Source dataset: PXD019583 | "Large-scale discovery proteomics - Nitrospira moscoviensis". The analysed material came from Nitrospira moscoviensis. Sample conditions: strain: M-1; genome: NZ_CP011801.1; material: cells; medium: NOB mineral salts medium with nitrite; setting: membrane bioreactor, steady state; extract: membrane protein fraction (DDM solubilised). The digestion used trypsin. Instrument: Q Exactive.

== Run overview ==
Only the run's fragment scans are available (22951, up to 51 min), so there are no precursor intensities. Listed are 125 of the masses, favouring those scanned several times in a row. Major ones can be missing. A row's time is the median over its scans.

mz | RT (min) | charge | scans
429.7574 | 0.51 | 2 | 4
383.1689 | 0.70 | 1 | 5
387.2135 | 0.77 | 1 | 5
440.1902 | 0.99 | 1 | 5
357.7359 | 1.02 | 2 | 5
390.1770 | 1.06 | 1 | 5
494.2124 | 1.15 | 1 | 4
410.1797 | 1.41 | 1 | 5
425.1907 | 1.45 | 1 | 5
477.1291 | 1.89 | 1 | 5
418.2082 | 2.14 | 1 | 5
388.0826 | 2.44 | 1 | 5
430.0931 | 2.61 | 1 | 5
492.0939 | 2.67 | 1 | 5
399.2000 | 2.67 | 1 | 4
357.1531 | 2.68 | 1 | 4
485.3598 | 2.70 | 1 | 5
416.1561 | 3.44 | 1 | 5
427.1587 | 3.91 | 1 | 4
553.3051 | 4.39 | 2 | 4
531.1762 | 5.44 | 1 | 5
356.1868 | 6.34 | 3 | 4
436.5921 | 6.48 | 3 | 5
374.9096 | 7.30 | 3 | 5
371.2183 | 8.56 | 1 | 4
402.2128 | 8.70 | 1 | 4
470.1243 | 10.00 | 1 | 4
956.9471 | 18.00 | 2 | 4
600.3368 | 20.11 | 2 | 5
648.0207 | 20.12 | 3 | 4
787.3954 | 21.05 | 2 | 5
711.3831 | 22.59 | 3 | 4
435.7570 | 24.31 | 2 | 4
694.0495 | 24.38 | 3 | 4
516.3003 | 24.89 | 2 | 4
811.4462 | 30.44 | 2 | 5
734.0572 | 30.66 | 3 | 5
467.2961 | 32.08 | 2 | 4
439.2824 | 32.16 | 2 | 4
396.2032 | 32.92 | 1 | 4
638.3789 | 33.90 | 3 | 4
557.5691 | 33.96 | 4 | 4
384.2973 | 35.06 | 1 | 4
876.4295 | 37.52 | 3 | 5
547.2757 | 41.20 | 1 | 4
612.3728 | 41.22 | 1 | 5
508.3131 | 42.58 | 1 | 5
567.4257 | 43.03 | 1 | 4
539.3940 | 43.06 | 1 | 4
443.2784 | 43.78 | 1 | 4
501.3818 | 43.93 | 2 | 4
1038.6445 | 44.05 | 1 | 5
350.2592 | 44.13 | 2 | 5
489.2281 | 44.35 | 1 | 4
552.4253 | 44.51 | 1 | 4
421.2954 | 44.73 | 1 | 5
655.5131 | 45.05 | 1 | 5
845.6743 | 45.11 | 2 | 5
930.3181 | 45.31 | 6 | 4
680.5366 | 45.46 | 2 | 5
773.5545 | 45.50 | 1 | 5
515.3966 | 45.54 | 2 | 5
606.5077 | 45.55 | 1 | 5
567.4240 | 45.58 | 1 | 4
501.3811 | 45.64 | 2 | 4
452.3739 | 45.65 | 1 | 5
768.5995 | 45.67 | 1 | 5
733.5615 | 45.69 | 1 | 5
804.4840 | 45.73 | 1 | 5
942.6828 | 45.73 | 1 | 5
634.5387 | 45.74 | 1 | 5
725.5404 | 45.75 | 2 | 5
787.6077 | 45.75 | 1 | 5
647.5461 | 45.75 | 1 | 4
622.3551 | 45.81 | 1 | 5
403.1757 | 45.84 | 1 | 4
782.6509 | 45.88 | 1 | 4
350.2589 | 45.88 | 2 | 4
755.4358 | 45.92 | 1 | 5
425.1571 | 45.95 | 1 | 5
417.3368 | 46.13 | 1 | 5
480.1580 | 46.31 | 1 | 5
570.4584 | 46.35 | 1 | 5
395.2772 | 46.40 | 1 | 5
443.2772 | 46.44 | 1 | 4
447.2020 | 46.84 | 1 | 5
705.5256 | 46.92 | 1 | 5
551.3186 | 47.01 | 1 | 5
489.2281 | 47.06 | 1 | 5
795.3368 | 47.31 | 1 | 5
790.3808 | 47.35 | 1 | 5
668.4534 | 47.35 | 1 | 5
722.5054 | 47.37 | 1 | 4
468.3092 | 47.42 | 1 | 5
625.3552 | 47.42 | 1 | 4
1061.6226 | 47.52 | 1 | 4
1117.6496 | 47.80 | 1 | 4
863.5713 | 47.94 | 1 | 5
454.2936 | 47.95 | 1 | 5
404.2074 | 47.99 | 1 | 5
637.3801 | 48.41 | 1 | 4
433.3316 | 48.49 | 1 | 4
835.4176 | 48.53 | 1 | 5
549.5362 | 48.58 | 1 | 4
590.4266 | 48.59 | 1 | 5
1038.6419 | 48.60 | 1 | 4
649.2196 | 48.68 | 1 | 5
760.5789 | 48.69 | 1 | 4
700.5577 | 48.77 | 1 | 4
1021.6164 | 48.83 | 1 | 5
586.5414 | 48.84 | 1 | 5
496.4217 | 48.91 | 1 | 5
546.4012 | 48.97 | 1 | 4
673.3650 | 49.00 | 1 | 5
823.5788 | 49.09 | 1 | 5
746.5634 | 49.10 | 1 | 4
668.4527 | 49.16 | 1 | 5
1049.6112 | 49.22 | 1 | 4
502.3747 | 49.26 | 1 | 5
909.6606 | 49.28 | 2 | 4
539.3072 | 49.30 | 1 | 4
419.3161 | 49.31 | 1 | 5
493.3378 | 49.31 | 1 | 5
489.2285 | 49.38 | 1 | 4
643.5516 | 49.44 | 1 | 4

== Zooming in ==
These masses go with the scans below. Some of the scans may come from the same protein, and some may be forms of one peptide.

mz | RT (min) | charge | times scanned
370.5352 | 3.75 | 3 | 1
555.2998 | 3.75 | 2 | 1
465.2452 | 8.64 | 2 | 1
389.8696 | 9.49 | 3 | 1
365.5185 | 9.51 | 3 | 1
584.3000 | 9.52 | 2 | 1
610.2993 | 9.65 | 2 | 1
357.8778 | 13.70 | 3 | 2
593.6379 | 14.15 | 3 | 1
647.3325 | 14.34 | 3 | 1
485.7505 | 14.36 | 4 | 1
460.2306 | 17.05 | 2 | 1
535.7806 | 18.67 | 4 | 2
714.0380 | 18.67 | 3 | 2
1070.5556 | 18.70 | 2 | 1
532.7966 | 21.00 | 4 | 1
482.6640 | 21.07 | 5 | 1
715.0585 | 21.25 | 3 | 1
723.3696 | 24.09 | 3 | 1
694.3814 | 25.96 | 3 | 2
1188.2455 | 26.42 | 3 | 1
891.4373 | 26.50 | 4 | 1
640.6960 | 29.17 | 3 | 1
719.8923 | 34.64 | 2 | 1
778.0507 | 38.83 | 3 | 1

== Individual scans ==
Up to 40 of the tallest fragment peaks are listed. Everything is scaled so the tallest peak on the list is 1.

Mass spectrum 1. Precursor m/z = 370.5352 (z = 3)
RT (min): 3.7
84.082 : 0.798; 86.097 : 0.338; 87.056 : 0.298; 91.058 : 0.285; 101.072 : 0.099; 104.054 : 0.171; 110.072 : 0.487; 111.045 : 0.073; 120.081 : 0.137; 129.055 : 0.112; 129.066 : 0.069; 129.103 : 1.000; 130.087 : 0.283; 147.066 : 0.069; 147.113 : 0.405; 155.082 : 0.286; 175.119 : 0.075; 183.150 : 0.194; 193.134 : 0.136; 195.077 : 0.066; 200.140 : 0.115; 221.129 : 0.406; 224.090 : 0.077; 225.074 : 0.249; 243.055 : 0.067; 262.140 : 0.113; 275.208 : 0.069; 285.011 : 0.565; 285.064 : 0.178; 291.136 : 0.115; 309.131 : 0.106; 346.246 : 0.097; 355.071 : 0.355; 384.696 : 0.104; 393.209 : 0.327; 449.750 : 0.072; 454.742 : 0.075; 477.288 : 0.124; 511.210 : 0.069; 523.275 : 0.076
What each peak is: 147.113 = y1, 275.208 = y2, 346.246 = y3, 477.288 = y4, 393.209 = y7(2+), 449.750 = y8(2+), 129.103 = y1-H2O, 130.087 = y1-NH3, 384.696 = y7-NH3(2+), 195.077 = b2-NH3, 87.056 = a1, 309.131 = int(GNH), 84.082 = immonium K-NH3, 86.097 = immonium L/I, 104.054 = immonium M, 110.072 = immonium H
Proposed peptide: NPLGNHMAKK
Assignment confidence: firm, 99%

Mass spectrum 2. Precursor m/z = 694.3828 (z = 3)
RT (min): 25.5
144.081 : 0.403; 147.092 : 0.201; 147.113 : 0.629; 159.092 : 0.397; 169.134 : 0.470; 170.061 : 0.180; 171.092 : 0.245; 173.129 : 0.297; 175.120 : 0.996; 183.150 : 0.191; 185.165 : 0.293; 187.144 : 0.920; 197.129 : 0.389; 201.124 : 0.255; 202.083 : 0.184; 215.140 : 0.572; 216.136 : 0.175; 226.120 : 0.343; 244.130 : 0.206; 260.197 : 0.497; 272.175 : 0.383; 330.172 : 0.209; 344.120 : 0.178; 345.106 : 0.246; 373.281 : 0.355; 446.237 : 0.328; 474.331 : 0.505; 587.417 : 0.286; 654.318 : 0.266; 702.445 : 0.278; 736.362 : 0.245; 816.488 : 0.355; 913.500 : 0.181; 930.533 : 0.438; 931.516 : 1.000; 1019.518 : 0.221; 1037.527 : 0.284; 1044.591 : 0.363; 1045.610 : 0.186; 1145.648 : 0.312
What each peak is: -
Proposed peptide: unassigned

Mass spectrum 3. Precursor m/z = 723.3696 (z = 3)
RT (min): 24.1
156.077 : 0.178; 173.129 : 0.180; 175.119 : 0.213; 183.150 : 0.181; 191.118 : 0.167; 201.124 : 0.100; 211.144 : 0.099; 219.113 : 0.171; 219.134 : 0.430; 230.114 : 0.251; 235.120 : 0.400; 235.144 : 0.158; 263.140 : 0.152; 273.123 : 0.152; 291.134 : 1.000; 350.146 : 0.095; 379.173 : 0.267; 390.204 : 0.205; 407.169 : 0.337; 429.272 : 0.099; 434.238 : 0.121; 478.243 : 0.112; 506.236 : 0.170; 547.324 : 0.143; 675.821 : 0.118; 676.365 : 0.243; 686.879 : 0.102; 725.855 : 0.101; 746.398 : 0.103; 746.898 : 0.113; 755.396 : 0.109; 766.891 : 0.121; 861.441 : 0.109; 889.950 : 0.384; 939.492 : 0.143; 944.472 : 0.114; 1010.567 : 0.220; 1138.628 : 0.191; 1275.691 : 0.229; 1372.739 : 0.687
What each peak is: 219.134 = y2, 429.272 = y4, 1010.567 = y9, 1138.628 = y10, 1275.691 = y11, 1372.739 = y12, 686.879 = y12(2+), 755.396 = y13(2+), 861.441 = y15(2+), 889.950 = y16(2+), 939.492 = y17(2+), 291.134 = b2, 390.204 = b3, 201.124 = y2-H2O, 746.398 = y13-H2O(2+), 746.898 = y13-NH3(2+), 273.123 = b2-H2O, 263.140 = a2, 183.150 = int(PI-CO), 211.144 = int(PI), 235.120 = int(HP), 350.146 = int(PDH), 407.169 = int(GPDH)
Proposed peptide: [Formyl]-VYVGPDHPHQAQRPEPISL
Assignment confidence: good, 85%

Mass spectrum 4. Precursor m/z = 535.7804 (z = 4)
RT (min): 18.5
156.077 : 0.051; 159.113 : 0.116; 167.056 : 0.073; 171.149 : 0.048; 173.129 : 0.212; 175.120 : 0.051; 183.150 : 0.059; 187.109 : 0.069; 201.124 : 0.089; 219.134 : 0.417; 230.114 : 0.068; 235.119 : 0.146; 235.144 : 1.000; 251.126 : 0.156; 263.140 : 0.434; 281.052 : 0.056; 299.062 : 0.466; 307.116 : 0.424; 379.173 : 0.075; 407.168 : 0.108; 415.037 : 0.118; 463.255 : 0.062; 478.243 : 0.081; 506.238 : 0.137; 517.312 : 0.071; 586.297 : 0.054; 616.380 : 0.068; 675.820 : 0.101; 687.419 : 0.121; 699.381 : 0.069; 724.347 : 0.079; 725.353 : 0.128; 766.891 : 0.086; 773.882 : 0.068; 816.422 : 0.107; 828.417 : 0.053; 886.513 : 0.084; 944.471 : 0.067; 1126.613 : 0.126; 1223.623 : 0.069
What each peak is: 219.134 = y2, 263.140 = b2, 201.124 = y2-H2O, 235.144 = a2, 407.168 = int(GPDH)
Proposed peptide: VYVGPDHPHQAQRPEPISL
Assignment confidence: tentative, 60%

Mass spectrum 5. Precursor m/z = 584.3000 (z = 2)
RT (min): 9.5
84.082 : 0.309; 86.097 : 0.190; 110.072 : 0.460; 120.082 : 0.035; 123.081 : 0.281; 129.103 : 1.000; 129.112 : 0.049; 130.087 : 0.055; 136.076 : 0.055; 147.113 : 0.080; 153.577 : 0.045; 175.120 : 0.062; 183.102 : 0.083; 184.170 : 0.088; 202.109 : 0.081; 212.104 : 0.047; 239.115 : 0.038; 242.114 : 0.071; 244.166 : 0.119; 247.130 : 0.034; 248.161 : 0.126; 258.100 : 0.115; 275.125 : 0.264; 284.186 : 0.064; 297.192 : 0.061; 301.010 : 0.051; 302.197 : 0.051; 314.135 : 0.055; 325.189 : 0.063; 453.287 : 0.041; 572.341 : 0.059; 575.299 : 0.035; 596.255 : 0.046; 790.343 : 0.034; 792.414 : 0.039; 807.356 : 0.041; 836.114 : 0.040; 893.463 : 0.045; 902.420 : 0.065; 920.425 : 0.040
What each peak is: 248.161 = y2, 572.341 = y6, 792.414 = y8, 893.463 = y9, 275.125 = b2, 596.255 = b5, 807.356 = b8, 920.425 = b9, 902.420 = b9-H2O, 247.130 = a2, 575.299 = p-H2O(2+), 212.104 = int(PGG), 325.189 = int(PGGL), 84.082 = immonium K-NH3, 86.097 = immonium L/I, 110.072 = immonium H, 136.076 = immonium Y
Proposed peptide: HHTGYPGGLKT
Assignment confidence: firm, 99%

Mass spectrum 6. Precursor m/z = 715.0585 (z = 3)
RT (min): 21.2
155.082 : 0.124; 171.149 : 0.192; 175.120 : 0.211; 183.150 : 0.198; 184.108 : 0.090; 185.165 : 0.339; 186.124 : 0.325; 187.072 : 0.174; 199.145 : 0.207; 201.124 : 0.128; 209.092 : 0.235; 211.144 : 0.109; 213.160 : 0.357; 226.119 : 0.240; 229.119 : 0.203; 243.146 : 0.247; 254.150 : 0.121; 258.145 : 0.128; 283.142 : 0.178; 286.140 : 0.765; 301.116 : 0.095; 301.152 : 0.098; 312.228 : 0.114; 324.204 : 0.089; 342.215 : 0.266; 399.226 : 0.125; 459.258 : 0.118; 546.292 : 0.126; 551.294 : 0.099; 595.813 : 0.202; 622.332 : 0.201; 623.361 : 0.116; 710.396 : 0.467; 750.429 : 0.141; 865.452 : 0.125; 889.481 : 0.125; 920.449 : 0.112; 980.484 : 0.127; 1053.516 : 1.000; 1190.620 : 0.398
What each peak is: 175.120 = y1, 551.294 = y4, 622.332 = y5, 750.429 = y6, 865.452 = y7, 980.484 = y8, 1190.620 = y10, 595.813 = y10(2+), 243.146 = b2, 342.215 = b3, 226.119 = b2-NH3, 324.204 = b3-H2O, 301.116 = int(NGE), 312.228 = int(VVL)
Proposed peptide: NKVVLVNGEPLDDKAFTQR
Assignment confidence: firm, 99%
Apparently also in the isolation window: ADVIVEYDGKPMDSPTHLR/3 at m/z 715.02, with 187.072 = b2, 286.140 = b3, 399.226 = b4, 623.361 = y5, 710.396 = y6, 1053.516 = y9

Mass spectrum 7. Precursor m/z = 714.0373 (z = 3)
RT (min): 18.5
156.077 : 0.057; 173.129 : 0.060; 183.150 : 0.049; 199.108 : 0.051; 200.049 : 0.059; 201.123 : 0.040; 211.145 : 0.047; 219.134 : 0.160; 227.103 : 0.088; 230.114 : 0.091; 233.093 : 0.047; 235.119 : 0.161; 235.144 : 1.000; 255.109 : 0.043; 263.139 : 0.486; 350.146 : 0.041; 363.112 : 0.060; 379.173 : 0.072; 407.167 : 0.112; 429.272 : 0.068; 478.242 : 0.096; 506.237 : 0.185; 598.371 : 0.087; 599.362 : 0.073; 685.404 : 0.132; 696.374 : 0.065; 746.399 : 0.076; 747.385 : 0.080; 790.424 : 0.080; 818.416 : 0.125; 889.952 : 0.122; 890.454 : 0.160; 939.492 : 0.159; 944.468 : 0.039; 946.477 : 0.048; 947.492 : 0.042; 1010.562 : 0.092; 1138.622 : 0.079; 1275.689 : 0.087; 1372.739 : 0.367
Compared with scan 3, the neutral mass is about 28.00 Da lighter. Shared peaks include scan 3's y2, y4, y9, y10, y11, y12, y16(2+) and y17(2+). Moved by the same mass: that scan's b2 to 263.139.
What each peak is: 219.134 = y2, 429.272 = y4, 1010.562 = y9, 1138.622 = y10, 1275.689 = y11, 1372.739 = y12, 889.952 = y16(2+), 939.492 = y17(2+), 263.139 = b2, 201.123 = y2-H2O, 746.399 = y13-H2O(2+), 235.144 = a2, 183.150 = int(PI-CO), 199.108 = int(PE-CO), 211.145 = int(PI), 227.103 = int(PE), 235.119 = int(HP), 350.146 = int(PDH), 407.167 = int(GPDH), 890.454 = y16(2+) iso1
Proposed peptide: VYVGPDHPHQAQRPEPISL
Assignment confidence: good, 90%

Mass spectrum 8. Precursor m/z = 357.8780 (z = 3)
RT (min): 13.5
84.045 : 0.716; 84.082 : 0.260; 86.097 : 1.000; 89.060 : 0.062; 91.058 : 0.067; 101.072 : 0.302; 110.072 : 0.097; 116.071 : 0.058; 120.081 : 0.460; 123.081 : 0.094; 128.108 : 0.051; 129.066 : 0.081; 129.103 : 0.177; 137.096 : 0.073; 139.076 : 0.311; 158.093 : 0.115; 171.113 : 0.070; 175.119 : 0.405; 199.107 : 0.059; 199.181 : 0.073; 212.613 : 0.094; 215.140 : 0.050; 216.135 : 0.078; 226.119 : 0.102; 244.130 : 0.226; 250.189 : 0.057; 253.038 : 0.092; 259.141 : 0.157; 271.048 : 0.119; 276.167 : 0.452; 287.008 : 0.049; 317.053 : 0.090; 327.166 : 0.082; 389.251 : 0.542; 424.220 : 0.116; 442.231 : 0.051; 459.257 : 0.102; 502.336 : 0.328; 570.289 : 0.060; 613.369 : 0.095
What each peak is: 175.119 = y1, 276.167 = y2, 389.251 = y3, 502.336 = y4, 244.130 = b2, 442.231 = b4, 570.289 = b5, 158.093 = y1-NH3, 259.141 = y2-NH3, 613.369 = y5-NH3, 226.119 = b2-H2O, 424.220 = b4-H2O, 212.613 = b4-H2O(2+), 216.135 = a2, 171.113 = int(PT-CO), 199.107 = int(PT), 215.140 = int(LT), 327.166 = int(PTQ), 84.045 = immonium Q-NH3, 84.082 = immonium K-NH3, 86.097 = immonium L/I, 101.072 = immonium Q
Proposed peptide: KDPTQLLTR
Assignment confidence: firm, 99%

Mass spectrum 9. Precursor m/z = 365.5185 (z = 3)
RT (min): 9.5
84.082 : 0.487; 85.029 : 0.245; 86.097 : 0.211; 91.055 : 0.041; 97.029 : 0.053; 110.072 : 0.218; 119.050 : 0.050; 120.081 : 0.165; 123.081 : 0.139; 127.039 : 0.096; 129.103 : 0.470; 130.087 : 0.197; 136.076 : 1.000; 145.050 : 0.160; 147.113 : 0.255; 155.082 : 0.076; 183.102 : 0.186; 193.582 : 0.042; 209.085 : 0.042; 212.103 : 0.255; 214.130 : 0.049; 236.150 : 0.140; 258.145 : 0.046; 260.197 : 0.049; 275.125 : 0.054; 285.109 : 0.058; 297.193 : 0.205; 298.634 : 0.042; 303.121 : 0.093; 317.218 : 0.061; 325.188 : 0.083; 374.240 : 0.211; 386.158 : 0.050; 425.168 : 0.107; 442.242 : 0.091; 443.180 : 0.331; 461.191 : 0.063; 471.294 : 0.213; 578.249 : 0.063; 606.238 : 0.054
What each peak is: 147.113 = y1, 260.197 = y2, 317.218 = y3, 374.240 = y4, 471.294 = y5, 236.150 = y5(2+), 303.121 = b2, 461.191 = b4, 129.103 = y1-H2O, 130.087 = y1-NH3, 285.109 = b2-H2O, 386.158 = b3-H2O, 193.582 = b3-H2O(2+), 443.180 = b4-H2O, 606.238 = b5-H2O, 275.125 = a2, 155.082 = int(PG), 212.103 = int(PGG), 325.188 = int(PGGL), 84.082 = immonium K-NH3, 86.097 = immonium L/I, 110.072 = immonium H, 136.076 = immonium Y
Proposed peptide: [Formyl]-HHTGYPGGLK
Assignment confidence: good, 90%

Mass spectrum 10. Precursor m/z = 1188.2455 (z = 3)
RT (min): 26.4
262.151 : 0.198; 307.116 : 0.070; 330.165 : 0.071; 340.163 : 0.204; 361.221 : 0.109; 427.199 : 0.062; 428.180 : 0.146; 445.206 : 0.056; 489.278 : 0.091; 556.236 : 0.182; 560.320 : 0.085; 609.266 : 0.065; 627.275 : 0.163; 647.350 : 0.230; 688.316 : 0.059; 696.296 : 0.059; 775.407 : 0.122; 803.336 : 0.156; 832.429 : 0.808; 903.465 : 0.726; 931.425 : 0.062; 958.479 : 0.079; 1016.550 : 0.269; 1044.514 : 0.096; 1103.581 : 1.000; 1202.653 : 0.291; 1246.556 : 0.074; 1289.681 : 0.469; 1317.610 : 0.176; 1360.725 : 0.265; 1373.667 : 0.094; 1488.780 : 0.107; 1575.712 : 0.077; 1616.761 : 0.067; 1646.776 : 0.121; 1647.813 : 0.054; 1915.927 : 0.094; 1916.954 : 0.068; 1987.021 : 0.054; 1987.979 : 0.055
What each peak is: 262.151 = y2, 361.221 = y3, 489.278 = y4, 560.320 = y5, 647.350 = y6, 775.407 = y7, 832.429 = y8, 903.465 = y9, 1016.550 = y10, 1103.581 = y11, 1202.653 = y12, 1289.681 = y13, 1360.725 = y14, 1488.780 = y15, 1915.927 = y20, 958.479 = y20(2+), 1616.761 = y32(2+), 330.165 = b3, 1373.667 = b12, 1575.712 = b14, 1646.776 = b15, 340.163 = int(PNQ), 428.180 = int(PSGGE), 556.236 = int(PSGGEQ)
Proposed peptide: SLEPNQSNFDKISDAPSGGEQASVSLAGQSAQVSR isolated at M+1
Assignment confidence: firm, 99%

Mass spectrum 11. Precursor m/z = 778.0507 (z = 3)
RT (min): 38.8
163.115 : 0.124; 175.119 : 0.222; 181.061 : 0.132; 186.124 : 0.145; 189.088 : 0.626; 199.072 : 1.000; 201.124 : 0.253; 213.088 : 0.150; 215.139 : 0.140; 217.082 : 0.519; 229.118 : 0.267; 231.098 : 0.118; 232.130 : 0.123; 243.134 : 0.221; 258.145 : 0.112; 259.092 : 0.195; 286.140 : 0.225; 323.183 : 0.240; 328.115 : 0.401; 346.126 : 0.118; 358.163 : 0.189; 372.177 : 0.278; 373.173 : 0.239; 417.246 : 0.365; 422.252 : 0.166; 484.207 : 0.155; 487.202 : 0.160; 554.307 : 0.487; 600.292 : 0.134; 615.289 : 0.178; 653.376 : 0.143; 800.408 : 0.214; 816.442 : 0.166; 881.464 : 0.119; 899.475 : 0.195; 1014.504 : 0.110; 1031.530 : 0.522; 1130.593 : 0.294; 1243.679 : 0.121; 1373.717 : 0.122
What each peak is: 232.130 = y2, 417.246 = y4, 554.307 = y5, 653.376 = y6, 816.442 = y7, 1031.530 = y9, 1130.593 = y10, 1243.679 = y11, 217.082 = b2, 346.126 = b3, 1014.504 = y9-NH3, 199.072 = b2-H2O, 328.115 = b3-H2O, 189.088 = a2, 186.124 = int(GK), 201.124 = int(LD-CO), 213.088 = int(TE-H2O), 215.139 = int(LE-CO), 229.118 = int(LD), 231.098 = int(TE), 243.134 = int(LE), 258.145 = int(SGL), 259.092 = int(EE), 286.140 = int(GLD), 323.183 = int(HGK), 358.163 = int(DLE), 372.177 = int(LEE), 373.173 = int(SGLD), 422.252 = int(VHGK), 487.202 = int(DLEE)
Proposed peptide: DTESGLDLEELVSQYVHGKVN
Assignment confidence: firm, 99%

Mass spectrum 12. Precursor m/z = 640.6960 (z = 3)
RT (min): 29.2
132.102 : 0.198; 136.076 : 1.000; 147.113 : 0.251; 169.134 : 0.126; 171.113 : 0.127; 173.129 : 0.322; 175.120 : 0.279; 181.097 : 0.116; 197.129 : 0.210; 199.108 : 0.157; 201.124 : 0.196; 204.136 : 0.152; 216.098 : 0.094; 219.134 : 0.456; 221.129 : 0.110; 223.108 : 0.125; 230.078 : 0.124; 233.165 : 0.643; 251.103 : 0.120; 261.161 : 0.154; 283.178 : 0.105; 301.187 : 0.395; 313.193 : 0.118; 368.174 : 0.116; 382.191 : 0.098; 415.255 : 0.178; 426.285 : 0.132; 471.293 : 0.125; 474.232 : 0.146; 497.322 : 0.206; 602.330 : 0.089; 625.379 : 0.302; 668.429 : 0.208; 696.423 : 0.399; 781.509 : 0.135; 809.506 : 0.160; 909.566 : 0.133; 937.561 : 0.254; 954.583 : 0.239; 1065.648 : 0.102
What each peak is: 132.102 = y1, 219.134 = y2, 382.191 = y3, 313.193 = b3, 426.285 = b4, 497.322 = b5, 625.379 = b6, 696.423 = b7, 809.506 = b8, 937.561 = b10, 1065.648 = b11, 201.124 = y2-H2O, 781.509 = a8, 909.566 = a10, 171.113 = int(IG), 181.097 = int(PT-H2O), 199.108 = int(PT), 223.108 = int(YS-CO), 251.103 = int(YS), 136.076 = immonium Y
Proposed peptide: RGVLAQAIGAKPTFQYSI
Assignment confidence: firm, 99%

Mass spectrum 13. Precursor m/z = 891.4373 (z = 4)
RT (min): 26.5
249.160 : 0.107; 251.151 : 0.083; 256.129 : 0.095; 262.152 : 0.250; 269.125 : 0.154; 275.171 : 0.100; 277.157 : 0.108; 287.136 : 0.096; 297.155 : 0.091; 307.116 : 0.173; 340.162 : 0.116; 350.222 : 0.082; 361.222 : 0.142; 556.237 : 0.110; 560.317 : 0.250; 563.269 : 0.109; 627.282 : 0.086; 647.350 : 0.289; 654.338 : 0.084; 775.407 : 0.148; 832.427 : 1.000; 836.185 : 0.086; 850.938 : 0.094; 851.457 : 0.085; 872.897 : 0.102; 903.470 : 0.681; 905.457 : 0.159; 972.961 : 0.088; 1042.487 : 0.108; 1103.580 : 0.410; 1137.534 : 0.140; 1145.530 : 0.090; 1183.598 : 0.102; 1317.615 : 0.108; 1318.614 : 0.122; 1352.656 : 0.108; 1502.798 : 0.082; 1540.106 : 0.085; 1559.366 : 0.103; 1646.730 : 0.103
What each peak is: 262.152 = y2, 361.222 = y3, 560.317 = y5, 647.350 = y6, 775.407 = y7, 832.427 = y8, 903.470 = y9, 1103.580 = y11, 972.961 = b19(2+), 256.129 = int(APS), 269.125 = int(QAS-H2O), 287.136 = int(QAS), 340.162 = int(PNQ), 556.237 = int(PSGGEQ)
Proposed peptide: SLEPNQSNFDKISDAPSGGEQASVSLAGQSAQVSR isolated at M+1
Assignment confidence: good, 85%

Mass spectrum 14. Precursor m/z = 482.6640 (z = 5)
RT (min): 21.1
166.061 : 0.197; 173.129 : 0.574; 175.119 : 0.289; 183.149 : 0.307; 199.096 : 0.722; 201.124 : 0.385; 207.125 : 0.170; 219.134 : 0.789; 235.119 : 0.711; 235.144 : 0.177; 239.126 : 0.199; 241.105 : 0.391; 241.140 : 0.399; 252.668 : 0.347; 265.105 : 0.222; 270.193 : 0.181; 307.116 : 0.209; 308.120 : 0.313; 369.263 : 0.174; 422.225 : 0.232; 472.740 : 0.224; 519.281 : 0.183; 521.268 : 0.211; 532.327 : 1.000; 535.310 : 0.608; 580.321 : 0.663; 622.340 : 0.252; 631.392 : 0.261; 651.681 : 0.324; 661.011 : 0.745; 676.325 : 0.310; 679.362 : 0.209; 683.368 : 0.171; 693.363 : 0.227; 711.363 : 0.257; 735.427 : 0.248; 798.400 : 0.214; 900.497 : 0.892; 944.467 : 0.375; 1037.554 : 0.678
Compared with scan 3, this peptide measures about 241.20 Da heavier. Recurring here: that scan's y2. Shifted by that mass: that scan's b2 to 532.327 (b4 here), b3 to 631.392 (b5 here).
What each peak is: 219.134 = y2, 270.193 = b2, 369.263 = b3, 532.327 = b4, 631.392 = b5, 900.497 = b8, 1037.554 = b9, 519.281 = b9(2+), 661.011 = b17(3+), 693.363 = b18(3+), 201.124 = y2-H2O
Proposed peptide: LRVYVGPDHPHQAQRPEPISL
Assignment confidence: good, 90%

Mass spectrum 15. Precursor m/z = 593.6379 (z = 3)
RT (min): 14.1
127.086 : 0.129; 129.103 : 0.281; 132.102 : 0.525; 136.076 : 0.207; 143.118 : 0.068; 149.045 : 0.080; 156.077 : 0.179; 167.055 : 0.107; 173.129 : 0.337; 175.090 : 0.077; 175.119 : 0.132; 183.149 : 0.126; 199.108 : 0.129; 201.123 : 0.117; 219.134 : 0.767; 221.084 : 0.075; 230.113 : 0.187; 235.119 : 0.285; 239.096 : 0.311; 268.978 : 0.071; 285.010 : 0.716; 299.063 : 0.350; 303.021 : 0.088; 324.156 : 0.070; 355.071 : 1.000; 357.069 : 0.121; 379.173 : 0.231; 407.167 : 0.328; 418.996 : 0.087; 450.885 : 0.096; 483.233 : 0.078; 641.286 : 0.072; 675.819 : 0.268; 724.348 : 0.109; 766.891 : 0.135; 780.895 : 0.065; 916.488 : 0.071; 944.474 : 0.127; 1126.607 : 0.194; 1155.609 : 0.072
What each peak is: 132.102 = y1, 219.134 = y2, 407.167 = b4, 641.286 = b6, 675.819 = b12(2+), 724.348 = b13(2+), 780.895 = b14(2+), 201.123 = y2-H2O, 127.086 = a2, 379.173 = a4, 324.156 = int(PEP)
Proposed peptide: GPDHPHQAQRPEPISL
Assignment confidence: good, 90%

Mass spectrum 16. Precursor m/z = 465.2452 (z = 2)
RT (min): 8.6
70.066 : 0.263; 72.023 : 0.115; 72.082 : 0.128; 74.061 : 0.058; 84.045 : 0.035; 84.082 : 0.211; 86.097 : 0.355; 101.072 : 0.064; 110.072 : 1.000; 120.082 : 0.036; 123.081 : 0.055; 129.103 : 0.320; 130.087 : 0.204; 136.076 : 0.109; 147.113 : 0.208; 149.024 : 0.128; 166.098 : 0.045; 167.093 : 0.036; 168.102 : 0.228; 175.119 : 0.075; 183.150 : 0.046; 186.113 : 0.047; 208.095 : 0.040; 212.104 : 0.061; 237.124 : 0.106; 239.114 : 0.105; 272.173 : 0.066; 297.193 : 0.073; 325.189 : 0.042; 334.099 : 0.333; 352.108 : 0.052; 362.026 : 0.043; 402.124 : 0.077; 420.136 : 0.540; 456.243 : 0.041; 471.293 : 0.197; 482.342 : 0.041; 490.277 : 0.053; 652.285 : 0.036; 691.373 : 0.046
What each peak is: 147.113 = y1, 471.293 = y5, 691.373 = y7, 239.114 = b2, 129.103 = y1-H2O, 130.087 = y1-NH3, 652.285 = b7-H2O, 456.243 = p-H2O(2+), 212.104 = int(PGG), 325.189 = int(PGGL), 70.066 = immonium P, 74.061 = immonium T, 84.082 = immonium K-NH3, 86.097 = immonium L/I, 110.072 = immonium H, 136.076 = immonium Y
Proposed peptide: HTGYPGGLK
Assignment confidence: tentative, 45%

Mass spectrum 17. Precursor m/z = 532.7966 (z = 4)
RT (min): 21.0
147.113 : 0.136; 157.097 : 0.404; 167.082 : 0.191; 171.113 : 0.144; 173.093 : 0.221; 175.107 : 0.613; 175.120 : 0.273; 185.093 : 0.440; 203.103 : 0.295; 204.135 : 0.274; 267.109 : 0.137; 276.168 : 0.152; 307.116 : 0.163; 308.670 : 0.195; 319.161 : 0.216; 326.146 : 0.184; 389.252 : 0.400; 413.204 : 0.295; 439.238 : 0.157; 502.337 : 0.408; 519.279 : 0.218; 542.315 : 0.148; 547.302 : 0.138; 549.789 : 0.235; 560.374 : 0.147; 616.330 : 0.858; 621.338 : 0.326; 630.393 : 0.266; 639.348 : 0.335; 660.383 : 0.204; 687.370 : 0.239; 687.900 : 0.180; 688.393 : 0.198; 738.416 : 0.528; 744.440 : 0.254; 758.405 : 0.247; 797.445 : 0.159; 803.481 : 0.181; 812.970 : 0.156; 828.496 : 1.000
Against scan 8, this peptide measures about 1056.55 Da heavier. Recurring here: scan 8's y1, y2, y3 and y4.
What each peak is: 175.120 = y1, 276.168 = y2, 389.252 = y3, 502.337 = y4, 630.393 = y5, 828.496 = y7, 687.900 = y11(2+), 744.440 = y12(2+), 812.970 = y13(2+), 542.315 = y13(3+), 203.103 = b2, 185.093 = b2-H2O, 175.107 = a2, 173.093 = int(TA), 267.109 = int(EH), 547.302 = int(FRKD)
Proposed peptide: TTTAEHLFRKDPTQLLTR
Assignment confidence: firm, 99%
Apparently also in the isolation window: TSHITVVVAAPSLDGK/3 at m/z 532.30, with 147.113 = y1, 204.135 = y2, 319.161 = y3, 326.146 = b3, 519.279 = y5, 616.330 = y6, 639.348 = b6, 687.370 = y7, 738.416 = b7, 758.405 = y8

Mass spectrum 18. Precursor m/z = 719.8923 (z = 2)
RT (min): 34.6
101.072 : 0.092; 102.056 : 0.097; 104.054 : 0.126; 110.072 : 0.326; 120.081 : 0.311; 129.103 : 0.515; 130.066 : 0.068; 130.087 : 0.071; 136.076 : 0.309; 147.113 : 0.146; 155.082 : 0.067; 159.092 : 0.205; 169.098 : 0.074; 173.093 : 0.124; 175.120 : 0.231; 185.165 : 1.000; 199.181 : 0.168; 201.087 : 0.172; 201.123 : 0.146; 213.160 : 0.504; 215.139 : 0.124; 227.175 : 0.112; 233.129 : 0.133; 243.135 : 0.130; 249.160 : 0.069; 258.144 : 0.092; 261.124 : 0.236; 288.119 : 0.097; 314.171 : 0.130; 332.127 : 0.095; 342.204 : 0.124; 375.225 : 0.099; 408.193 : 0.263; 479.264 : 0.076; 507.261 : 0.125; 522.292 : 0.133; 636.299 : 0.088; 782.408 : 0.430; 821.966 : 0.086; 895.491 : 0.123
What each peak is: 147.113 = y1, 375.225 = y3, 522.292 = y4, 782.408 = y6, 895.491 = y7, 213.160 = b2, 342.204 = b3, 129.103 = y1-H2O, 130.087 = y1-NH3, 258.144 = y2-H2O, 185.165 = a2, 173.093 = int(EA-CO), 201.087 = int(EA), 215.139 = int(LE-CO), 233.129 = int(PY-CO), 243.135 = int(LE), 261.124 = int(PY), 314.171 = int(LEA), 332.127 = int(EAM), 408.193 = int(PYF), 507.261 = int(PYFV), 636.299 = int(PYFVE), 102.056 = immonium E, 104.054 = immonium M, 120.081 = immonium F, 136.076 = immonium Y
Proposed peptide: VLEAMLPYFVEK
Assignment confidence: good, 90%

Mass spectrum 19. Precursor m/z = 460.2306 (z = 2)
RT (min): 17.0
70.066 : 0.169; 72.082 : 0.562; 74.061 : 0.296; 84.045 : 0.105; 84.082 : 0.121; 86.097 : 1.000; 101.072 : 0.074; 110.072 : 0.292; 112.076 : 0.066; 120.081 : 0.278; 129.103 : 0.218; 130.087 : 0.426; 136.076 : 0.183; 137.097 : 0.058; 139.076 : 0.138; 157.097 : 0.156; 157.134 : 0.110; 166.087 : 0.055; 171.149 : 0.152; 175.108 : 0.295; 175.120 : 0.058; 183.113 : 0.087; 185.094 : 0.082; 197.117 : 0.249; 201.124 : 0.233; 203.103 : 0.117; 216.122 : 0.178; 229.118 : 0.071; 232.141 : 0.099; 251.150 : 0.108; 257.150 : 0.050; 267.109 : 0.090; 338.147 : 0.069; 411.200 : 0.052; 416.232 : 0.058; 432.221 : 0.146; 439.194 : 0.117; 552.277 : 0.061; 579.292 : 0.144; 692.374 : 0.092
What each peak is: -
Proposed peptide: unidentified

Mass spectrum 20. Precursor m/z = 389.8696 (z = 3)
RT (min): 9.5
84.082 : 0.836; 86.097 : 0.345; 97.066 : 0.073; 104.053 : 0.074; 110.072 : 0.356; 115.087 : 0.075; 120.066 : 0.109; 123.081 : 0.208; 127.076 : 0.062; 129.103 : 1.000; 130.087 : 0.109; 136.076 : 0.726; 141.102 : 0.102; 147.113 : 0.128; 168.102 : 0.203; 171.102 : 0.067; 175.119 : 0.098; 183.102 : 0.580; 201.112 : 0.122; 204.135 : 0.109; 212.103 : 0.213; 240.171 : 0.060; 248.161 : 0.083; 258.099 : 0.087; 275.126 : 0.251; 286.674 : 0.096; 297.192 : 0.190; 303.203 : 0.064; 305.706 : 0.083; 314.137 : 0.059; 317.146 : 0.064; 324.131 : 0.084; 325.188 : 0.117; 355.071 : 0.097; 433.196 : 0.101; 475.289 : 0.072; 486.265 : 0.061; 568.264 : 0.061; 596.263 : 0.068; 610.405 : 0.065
Same neutral mass as scan 5, at another charge and at about the same time. Shared peaks include scan 5's b2, b5 and y2.
What each peak is: 120.066 = y1, 248.161 = y2, 475.289 = y5, 286.674 = y6(2+), 275.126 = b2, 433.196 = b4, 596.263 = b5, 568.264 = a5, 212.103 = int(PGG), 325.188 = int(PGGL), 84.082 = immonium K-NH3, 86.097 = immonium L/I, 110.072 = immonium H, 136.076 = immonium Y
Proposed peptide: HHTGYPGGLKT
Assignment confidence: good, 85%

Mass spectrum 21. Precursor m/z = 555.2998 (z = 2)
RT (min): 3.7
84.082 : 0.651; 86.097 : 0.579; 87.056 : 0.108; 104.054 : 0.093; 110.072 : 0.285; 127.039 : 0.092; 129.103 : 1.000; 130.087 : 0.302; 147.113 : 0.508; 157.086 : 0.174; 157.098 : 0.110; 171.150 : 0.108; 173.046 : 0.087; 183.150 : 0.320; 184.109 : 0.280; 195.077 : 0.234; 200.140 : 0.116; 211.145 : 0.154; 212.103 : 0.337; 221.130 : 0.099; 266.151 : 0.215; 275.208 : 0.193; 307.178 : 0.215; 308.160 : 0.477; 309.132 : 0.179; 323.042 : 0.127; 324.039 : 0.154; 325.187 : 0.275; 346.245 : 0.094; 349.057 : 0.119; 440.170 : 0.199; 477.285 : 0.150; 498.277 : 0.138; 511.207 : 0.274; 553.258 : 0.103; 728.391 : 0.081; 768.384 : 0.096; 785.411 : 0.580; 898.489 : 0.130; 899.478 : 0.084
Same neutral mass as scan 1, at another charge and at about the same time. Recurring here: that scan's y1, y2, y3 and y4.
What each peak is: 147.113 = y1, 275.208 = y2, 346.245 = y3, 477.285 = y4, 728.391 = y6, 785.411 = y7, 898.489 = y8, 498.277 = y9(2+), 212.103 = b2, 325.187 = b3, 129.103 = y1-H2O, 130.087 = y1-NH3, 768.384 = y7-NH3, 195.077 = b2-NH3, 307.178 = b3-H2O, 308.160 = b3-NH3, 87.056 = a1, 184.109 = a2, 183.150 = int(PL-CO), 200.140 = int(AK), 211.145 = int(PL), 309.132 = int(GNH), 440.170 = int(GNHM), 84.082 = immonium K-NH3, 86.097 = immonium L/I, 104.054 = immonium M, 110.072 = immonium H
Proposed peptide: NPLGNHMAKK
Assignment confidence: firm, 99%

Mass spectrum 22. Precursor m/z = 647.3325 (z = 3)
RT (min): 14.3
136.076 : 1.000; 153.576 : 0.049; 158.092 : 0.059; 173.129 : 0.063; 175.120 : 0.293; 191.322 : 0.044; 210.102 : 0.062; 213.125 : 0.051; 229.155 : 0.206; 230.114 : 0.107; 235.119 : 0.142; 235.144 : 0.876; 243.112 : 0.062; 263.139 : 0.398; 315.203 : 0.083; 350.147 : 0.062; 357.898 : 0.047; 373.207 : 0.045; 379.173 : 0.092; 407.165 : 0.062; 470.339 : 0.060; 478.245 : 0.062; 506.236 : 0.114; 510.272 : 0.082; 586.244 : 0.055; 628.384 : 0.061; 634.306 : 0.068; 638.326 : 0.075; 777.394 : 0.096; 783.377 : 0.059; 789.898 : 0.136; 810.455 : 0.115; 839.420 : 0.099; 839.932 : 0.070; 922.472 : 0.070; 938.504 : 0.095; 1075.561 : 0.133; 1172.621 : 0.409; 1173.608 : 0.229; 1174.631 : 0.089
Compared with scan 7, this peptide measures about 200.11 Da lighter. The peaks in common include scan 7's b2. Shifted by that mass: that scan's y4 to 229.155 (y2 here), y9 to 810.455 (y7 here), y10 to 938.504 (y8 here), y11 to 1075.561 (y9 here), y12 to 1172.621 (y10 here).
What each peak is: 229.155 = y2, 810.455 = y7, 938.504 = y8, 1075.561 = y9, 1172.621 = y10, 789.898 = y14(2+), 839.420 = y15(2+), 263.139 = b2, 783.377 = b14-NH3(2+), 235.144 = a2, 235.119 = int(HP), 350.147 = int(PDH), 407.165 = int(GPDH), 136.076 = immonium Y
Proposed peptide: VYVGPDHPHQAQRPEPI
Assignment confidence: good, 90%

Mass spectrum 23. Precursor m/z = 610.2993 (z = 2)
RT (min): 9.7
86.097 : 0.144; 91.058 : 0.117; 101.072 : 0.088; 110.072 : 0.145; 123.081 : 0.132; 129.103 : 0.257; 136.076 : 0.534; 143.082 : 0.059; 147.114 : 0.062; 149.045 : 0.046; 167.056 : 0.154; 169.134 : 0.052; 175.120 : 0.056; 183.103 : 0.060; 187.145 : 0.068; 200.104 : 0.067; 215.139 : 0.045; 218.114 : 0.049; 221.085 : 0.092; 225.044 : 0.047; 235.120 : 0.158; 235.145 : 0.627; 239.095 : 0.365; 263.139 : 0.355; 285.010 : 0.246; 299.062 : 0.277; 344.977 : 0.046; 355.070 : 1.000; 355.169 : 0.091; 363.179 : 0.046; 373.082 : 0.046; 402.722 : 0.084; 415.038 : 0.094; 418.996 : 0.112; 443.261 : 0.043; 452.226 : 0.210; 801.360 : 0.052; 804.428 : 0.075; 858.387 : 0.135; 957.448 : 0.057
Against scan 22, this peptide measures about 720.39 Da lighter. Shared peaks include that scan's b2. Shifted by that mass: scan 22's y8 to 218.114 (y2 here), y9 to 355.169 (y3 here), y10 to 452.226 (y4 here).
What each peak is: 218.114 = y2, 355.169 = y3, 452.226 = y4, 801.360 = y7, 858.387 = y8, 957.448 = y9, 263.139 = b2, 200.104 = y2-H2O, 235.145 = a2, 363.179 = int(PHQ), 101.072 = immonium Q, 110.072 = immonium H, 136.076 = immonium Y
Proposed peptide: VYVGPDHPHQA
Assignment confidence: firm, 99%

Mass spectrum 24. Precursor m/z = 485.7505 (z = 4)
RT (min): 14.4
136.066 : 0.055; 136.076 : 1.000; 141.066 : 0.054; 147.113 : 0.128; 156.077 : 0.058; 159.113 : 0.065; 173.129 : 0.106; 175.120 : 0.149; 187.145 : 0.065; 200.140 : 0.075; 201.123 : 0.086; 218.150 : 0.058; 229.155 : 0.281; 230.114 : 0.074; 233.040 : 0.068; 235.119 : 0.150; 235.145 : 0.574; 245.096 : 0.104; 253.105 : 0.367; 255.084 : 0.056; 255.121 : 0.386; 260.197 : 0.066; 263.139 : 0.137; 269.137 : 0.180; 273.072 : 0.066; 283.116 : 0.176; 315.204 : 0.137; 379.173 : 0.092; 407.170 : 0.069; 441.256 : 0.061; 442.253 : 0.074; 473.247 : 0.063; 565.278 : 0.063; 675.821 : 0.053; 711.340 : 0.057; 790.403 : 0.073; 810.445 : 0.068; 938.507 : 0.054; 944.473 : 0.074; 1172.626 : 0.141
Same neutral mass as scan 22, in a different charge state and at about the same time. Recurring here: scan 22's b2, y2, y7, y8 and y10.
What each peak is: 229.155 = y2, 810.445 = y7, 938.507 = y8, 1172.626 = y10, 263.139 = b2, 235.145 = a2, 407.170 = int(GPDH), 136.076 = immonium Y
Proposed peptide: VYVGPDHPHQAQRPEPI
Assignment confidence: good, 90%

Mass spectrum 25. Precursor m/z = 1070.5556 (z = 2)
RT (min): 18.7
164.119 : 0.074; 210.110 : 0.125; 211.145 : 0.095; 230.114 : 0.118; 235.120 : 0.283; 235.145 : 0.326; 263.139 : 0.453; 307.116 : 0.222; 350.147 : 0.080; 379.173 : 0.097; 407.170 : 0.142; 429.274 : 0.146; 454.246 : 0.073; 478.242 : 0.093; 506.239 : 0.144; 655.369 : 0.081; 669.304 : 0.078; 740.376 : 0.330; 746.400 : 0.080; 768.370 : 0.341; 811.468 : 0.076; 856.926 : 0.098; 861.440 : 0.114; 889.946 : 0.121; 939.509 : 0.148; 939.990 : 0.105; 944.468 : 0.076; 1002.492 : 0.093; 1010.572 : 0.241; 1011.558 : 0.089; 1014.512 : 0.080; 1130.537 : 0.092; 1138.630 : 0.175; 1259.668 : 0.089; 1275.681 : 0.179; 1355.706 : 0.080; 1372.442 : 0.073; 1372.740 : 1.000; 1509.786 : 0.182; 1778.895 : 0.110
The same neutral mass as scan 7, in a different charge state and at about the same time. Recurring here: scan 7's b2, y4, y9, y10, y11, y12 and y16(2+).
What each peak is: 429.274 = y4, 655.369 = y6, 811.468 = y7, 939.509 = y8, 1010.572 = y9, 1138.630 = y10, 1275.681 = y11, 1372.740 = y12, 1509.786 = y13, 861.440 = y15(2+), 1778.895 = y16, 889.946 = y16(2+), 263.139 = b2, 768.370 = b7, 1002.492 = b9, 1130.537 = b10, 1355.706 = y12-NH3, 746.400 = y13-H2O(2+), 235.145 = a2, 740.376 = a7, 211.145 = int(PI), 235.120 = int(HP), 350.147 = int(PDH), 407.170 = int(GPDH)
Proposed peptide: VYVGPDHPHQAQRPEPISL
Assignment confidence: firm, 99%

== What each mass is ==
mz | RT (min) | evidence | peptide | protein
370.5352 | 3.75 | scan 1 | NPLGNHMAKK | rplM
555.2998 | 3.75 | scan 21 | NPLGNHMAKK | rplM
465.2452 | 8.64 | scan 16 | HTGYPGGLK (only a guess) | rplM, if the peptide is right
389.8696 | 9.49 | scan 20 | HHTGYPGGLKT | rplM
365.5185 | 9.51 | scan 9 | [Formyl]-HHTGYPGGLK | rplM
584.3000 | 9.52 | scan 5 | HHTGYPGGLKT | rplM
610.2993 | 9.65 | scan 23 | VYVGPDHPHQA | rplM
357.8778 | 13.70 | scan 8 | KDPTQLLTR | rplM
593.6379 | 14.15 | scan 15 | GPDHPHQAQRPEPISL | rplM
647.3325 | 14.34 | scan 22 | VYVGPDHPHQAQRPEPI | rplM
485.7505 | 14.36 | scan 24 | VYVGPDHPHQAQRPEPI | rplM
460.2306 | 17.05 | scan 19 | not assigned | -
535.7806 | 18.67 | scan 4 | VYVGPDHPHQAQRPEPISL (uncertain) | rplM, if the peptide is right
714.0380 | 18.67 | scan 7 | VYVGPDHPHQAQRPEPISL | rplM
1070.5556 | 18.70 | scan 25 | VYVGPDHPHQAQRPEPISL | rplM
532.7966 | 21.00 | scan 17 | TTTAEHLFRKDPTQLLTR | rplM
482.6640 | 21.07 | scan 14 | LRVYVGPDHPHQAQRPEPISL | rplM
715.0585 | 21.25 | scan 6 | NKVVLVNGEPLDDKAFTQR | lepB
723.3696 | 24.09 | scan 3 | [Formyl]-VYVGPDHPHQAQRPEPISL | rplM
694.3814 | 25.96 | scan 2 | not assigned | -
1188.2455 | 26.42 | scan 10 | SLEPNQSNFDKISDAPSGGEQASVSLAGQSAQVSR isolated at M+1 | lepB
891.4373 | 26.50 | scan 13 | SLEPNQSNFDKISDAPSGGEQASVSLAGQSAQVSR isolated at M+1 | lepB
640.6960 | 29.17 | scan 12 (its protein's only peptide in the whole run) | RGVLAQAIGAKPTFQYSI | cysNC (rests on one peptide)
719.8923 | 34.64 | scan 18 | VLEAMLPYFVEK | iscS
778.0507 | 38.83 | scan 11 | DTESGLDLEELVSQYVHGKVN | yrbD

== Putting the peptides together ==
- Scans 1, 3, 5, 7, 8, 9, 14, 15, 17, 20, 21, 22, 23, 24 and 25: 10 peptides of Large ribosomal subunit protein uL13 (rplM, A0A0K2GC42). These scans cover residues 76-103 and 112-142 of its 142 residues. Scans 4 and 16 may belong here too.
- Scans 6, 10 and 13: 2 peptides of Signal peptidase I (lepB, A0A0K2GFH6). These scans cover residues 2-36 and 154-172 of its 253 residues.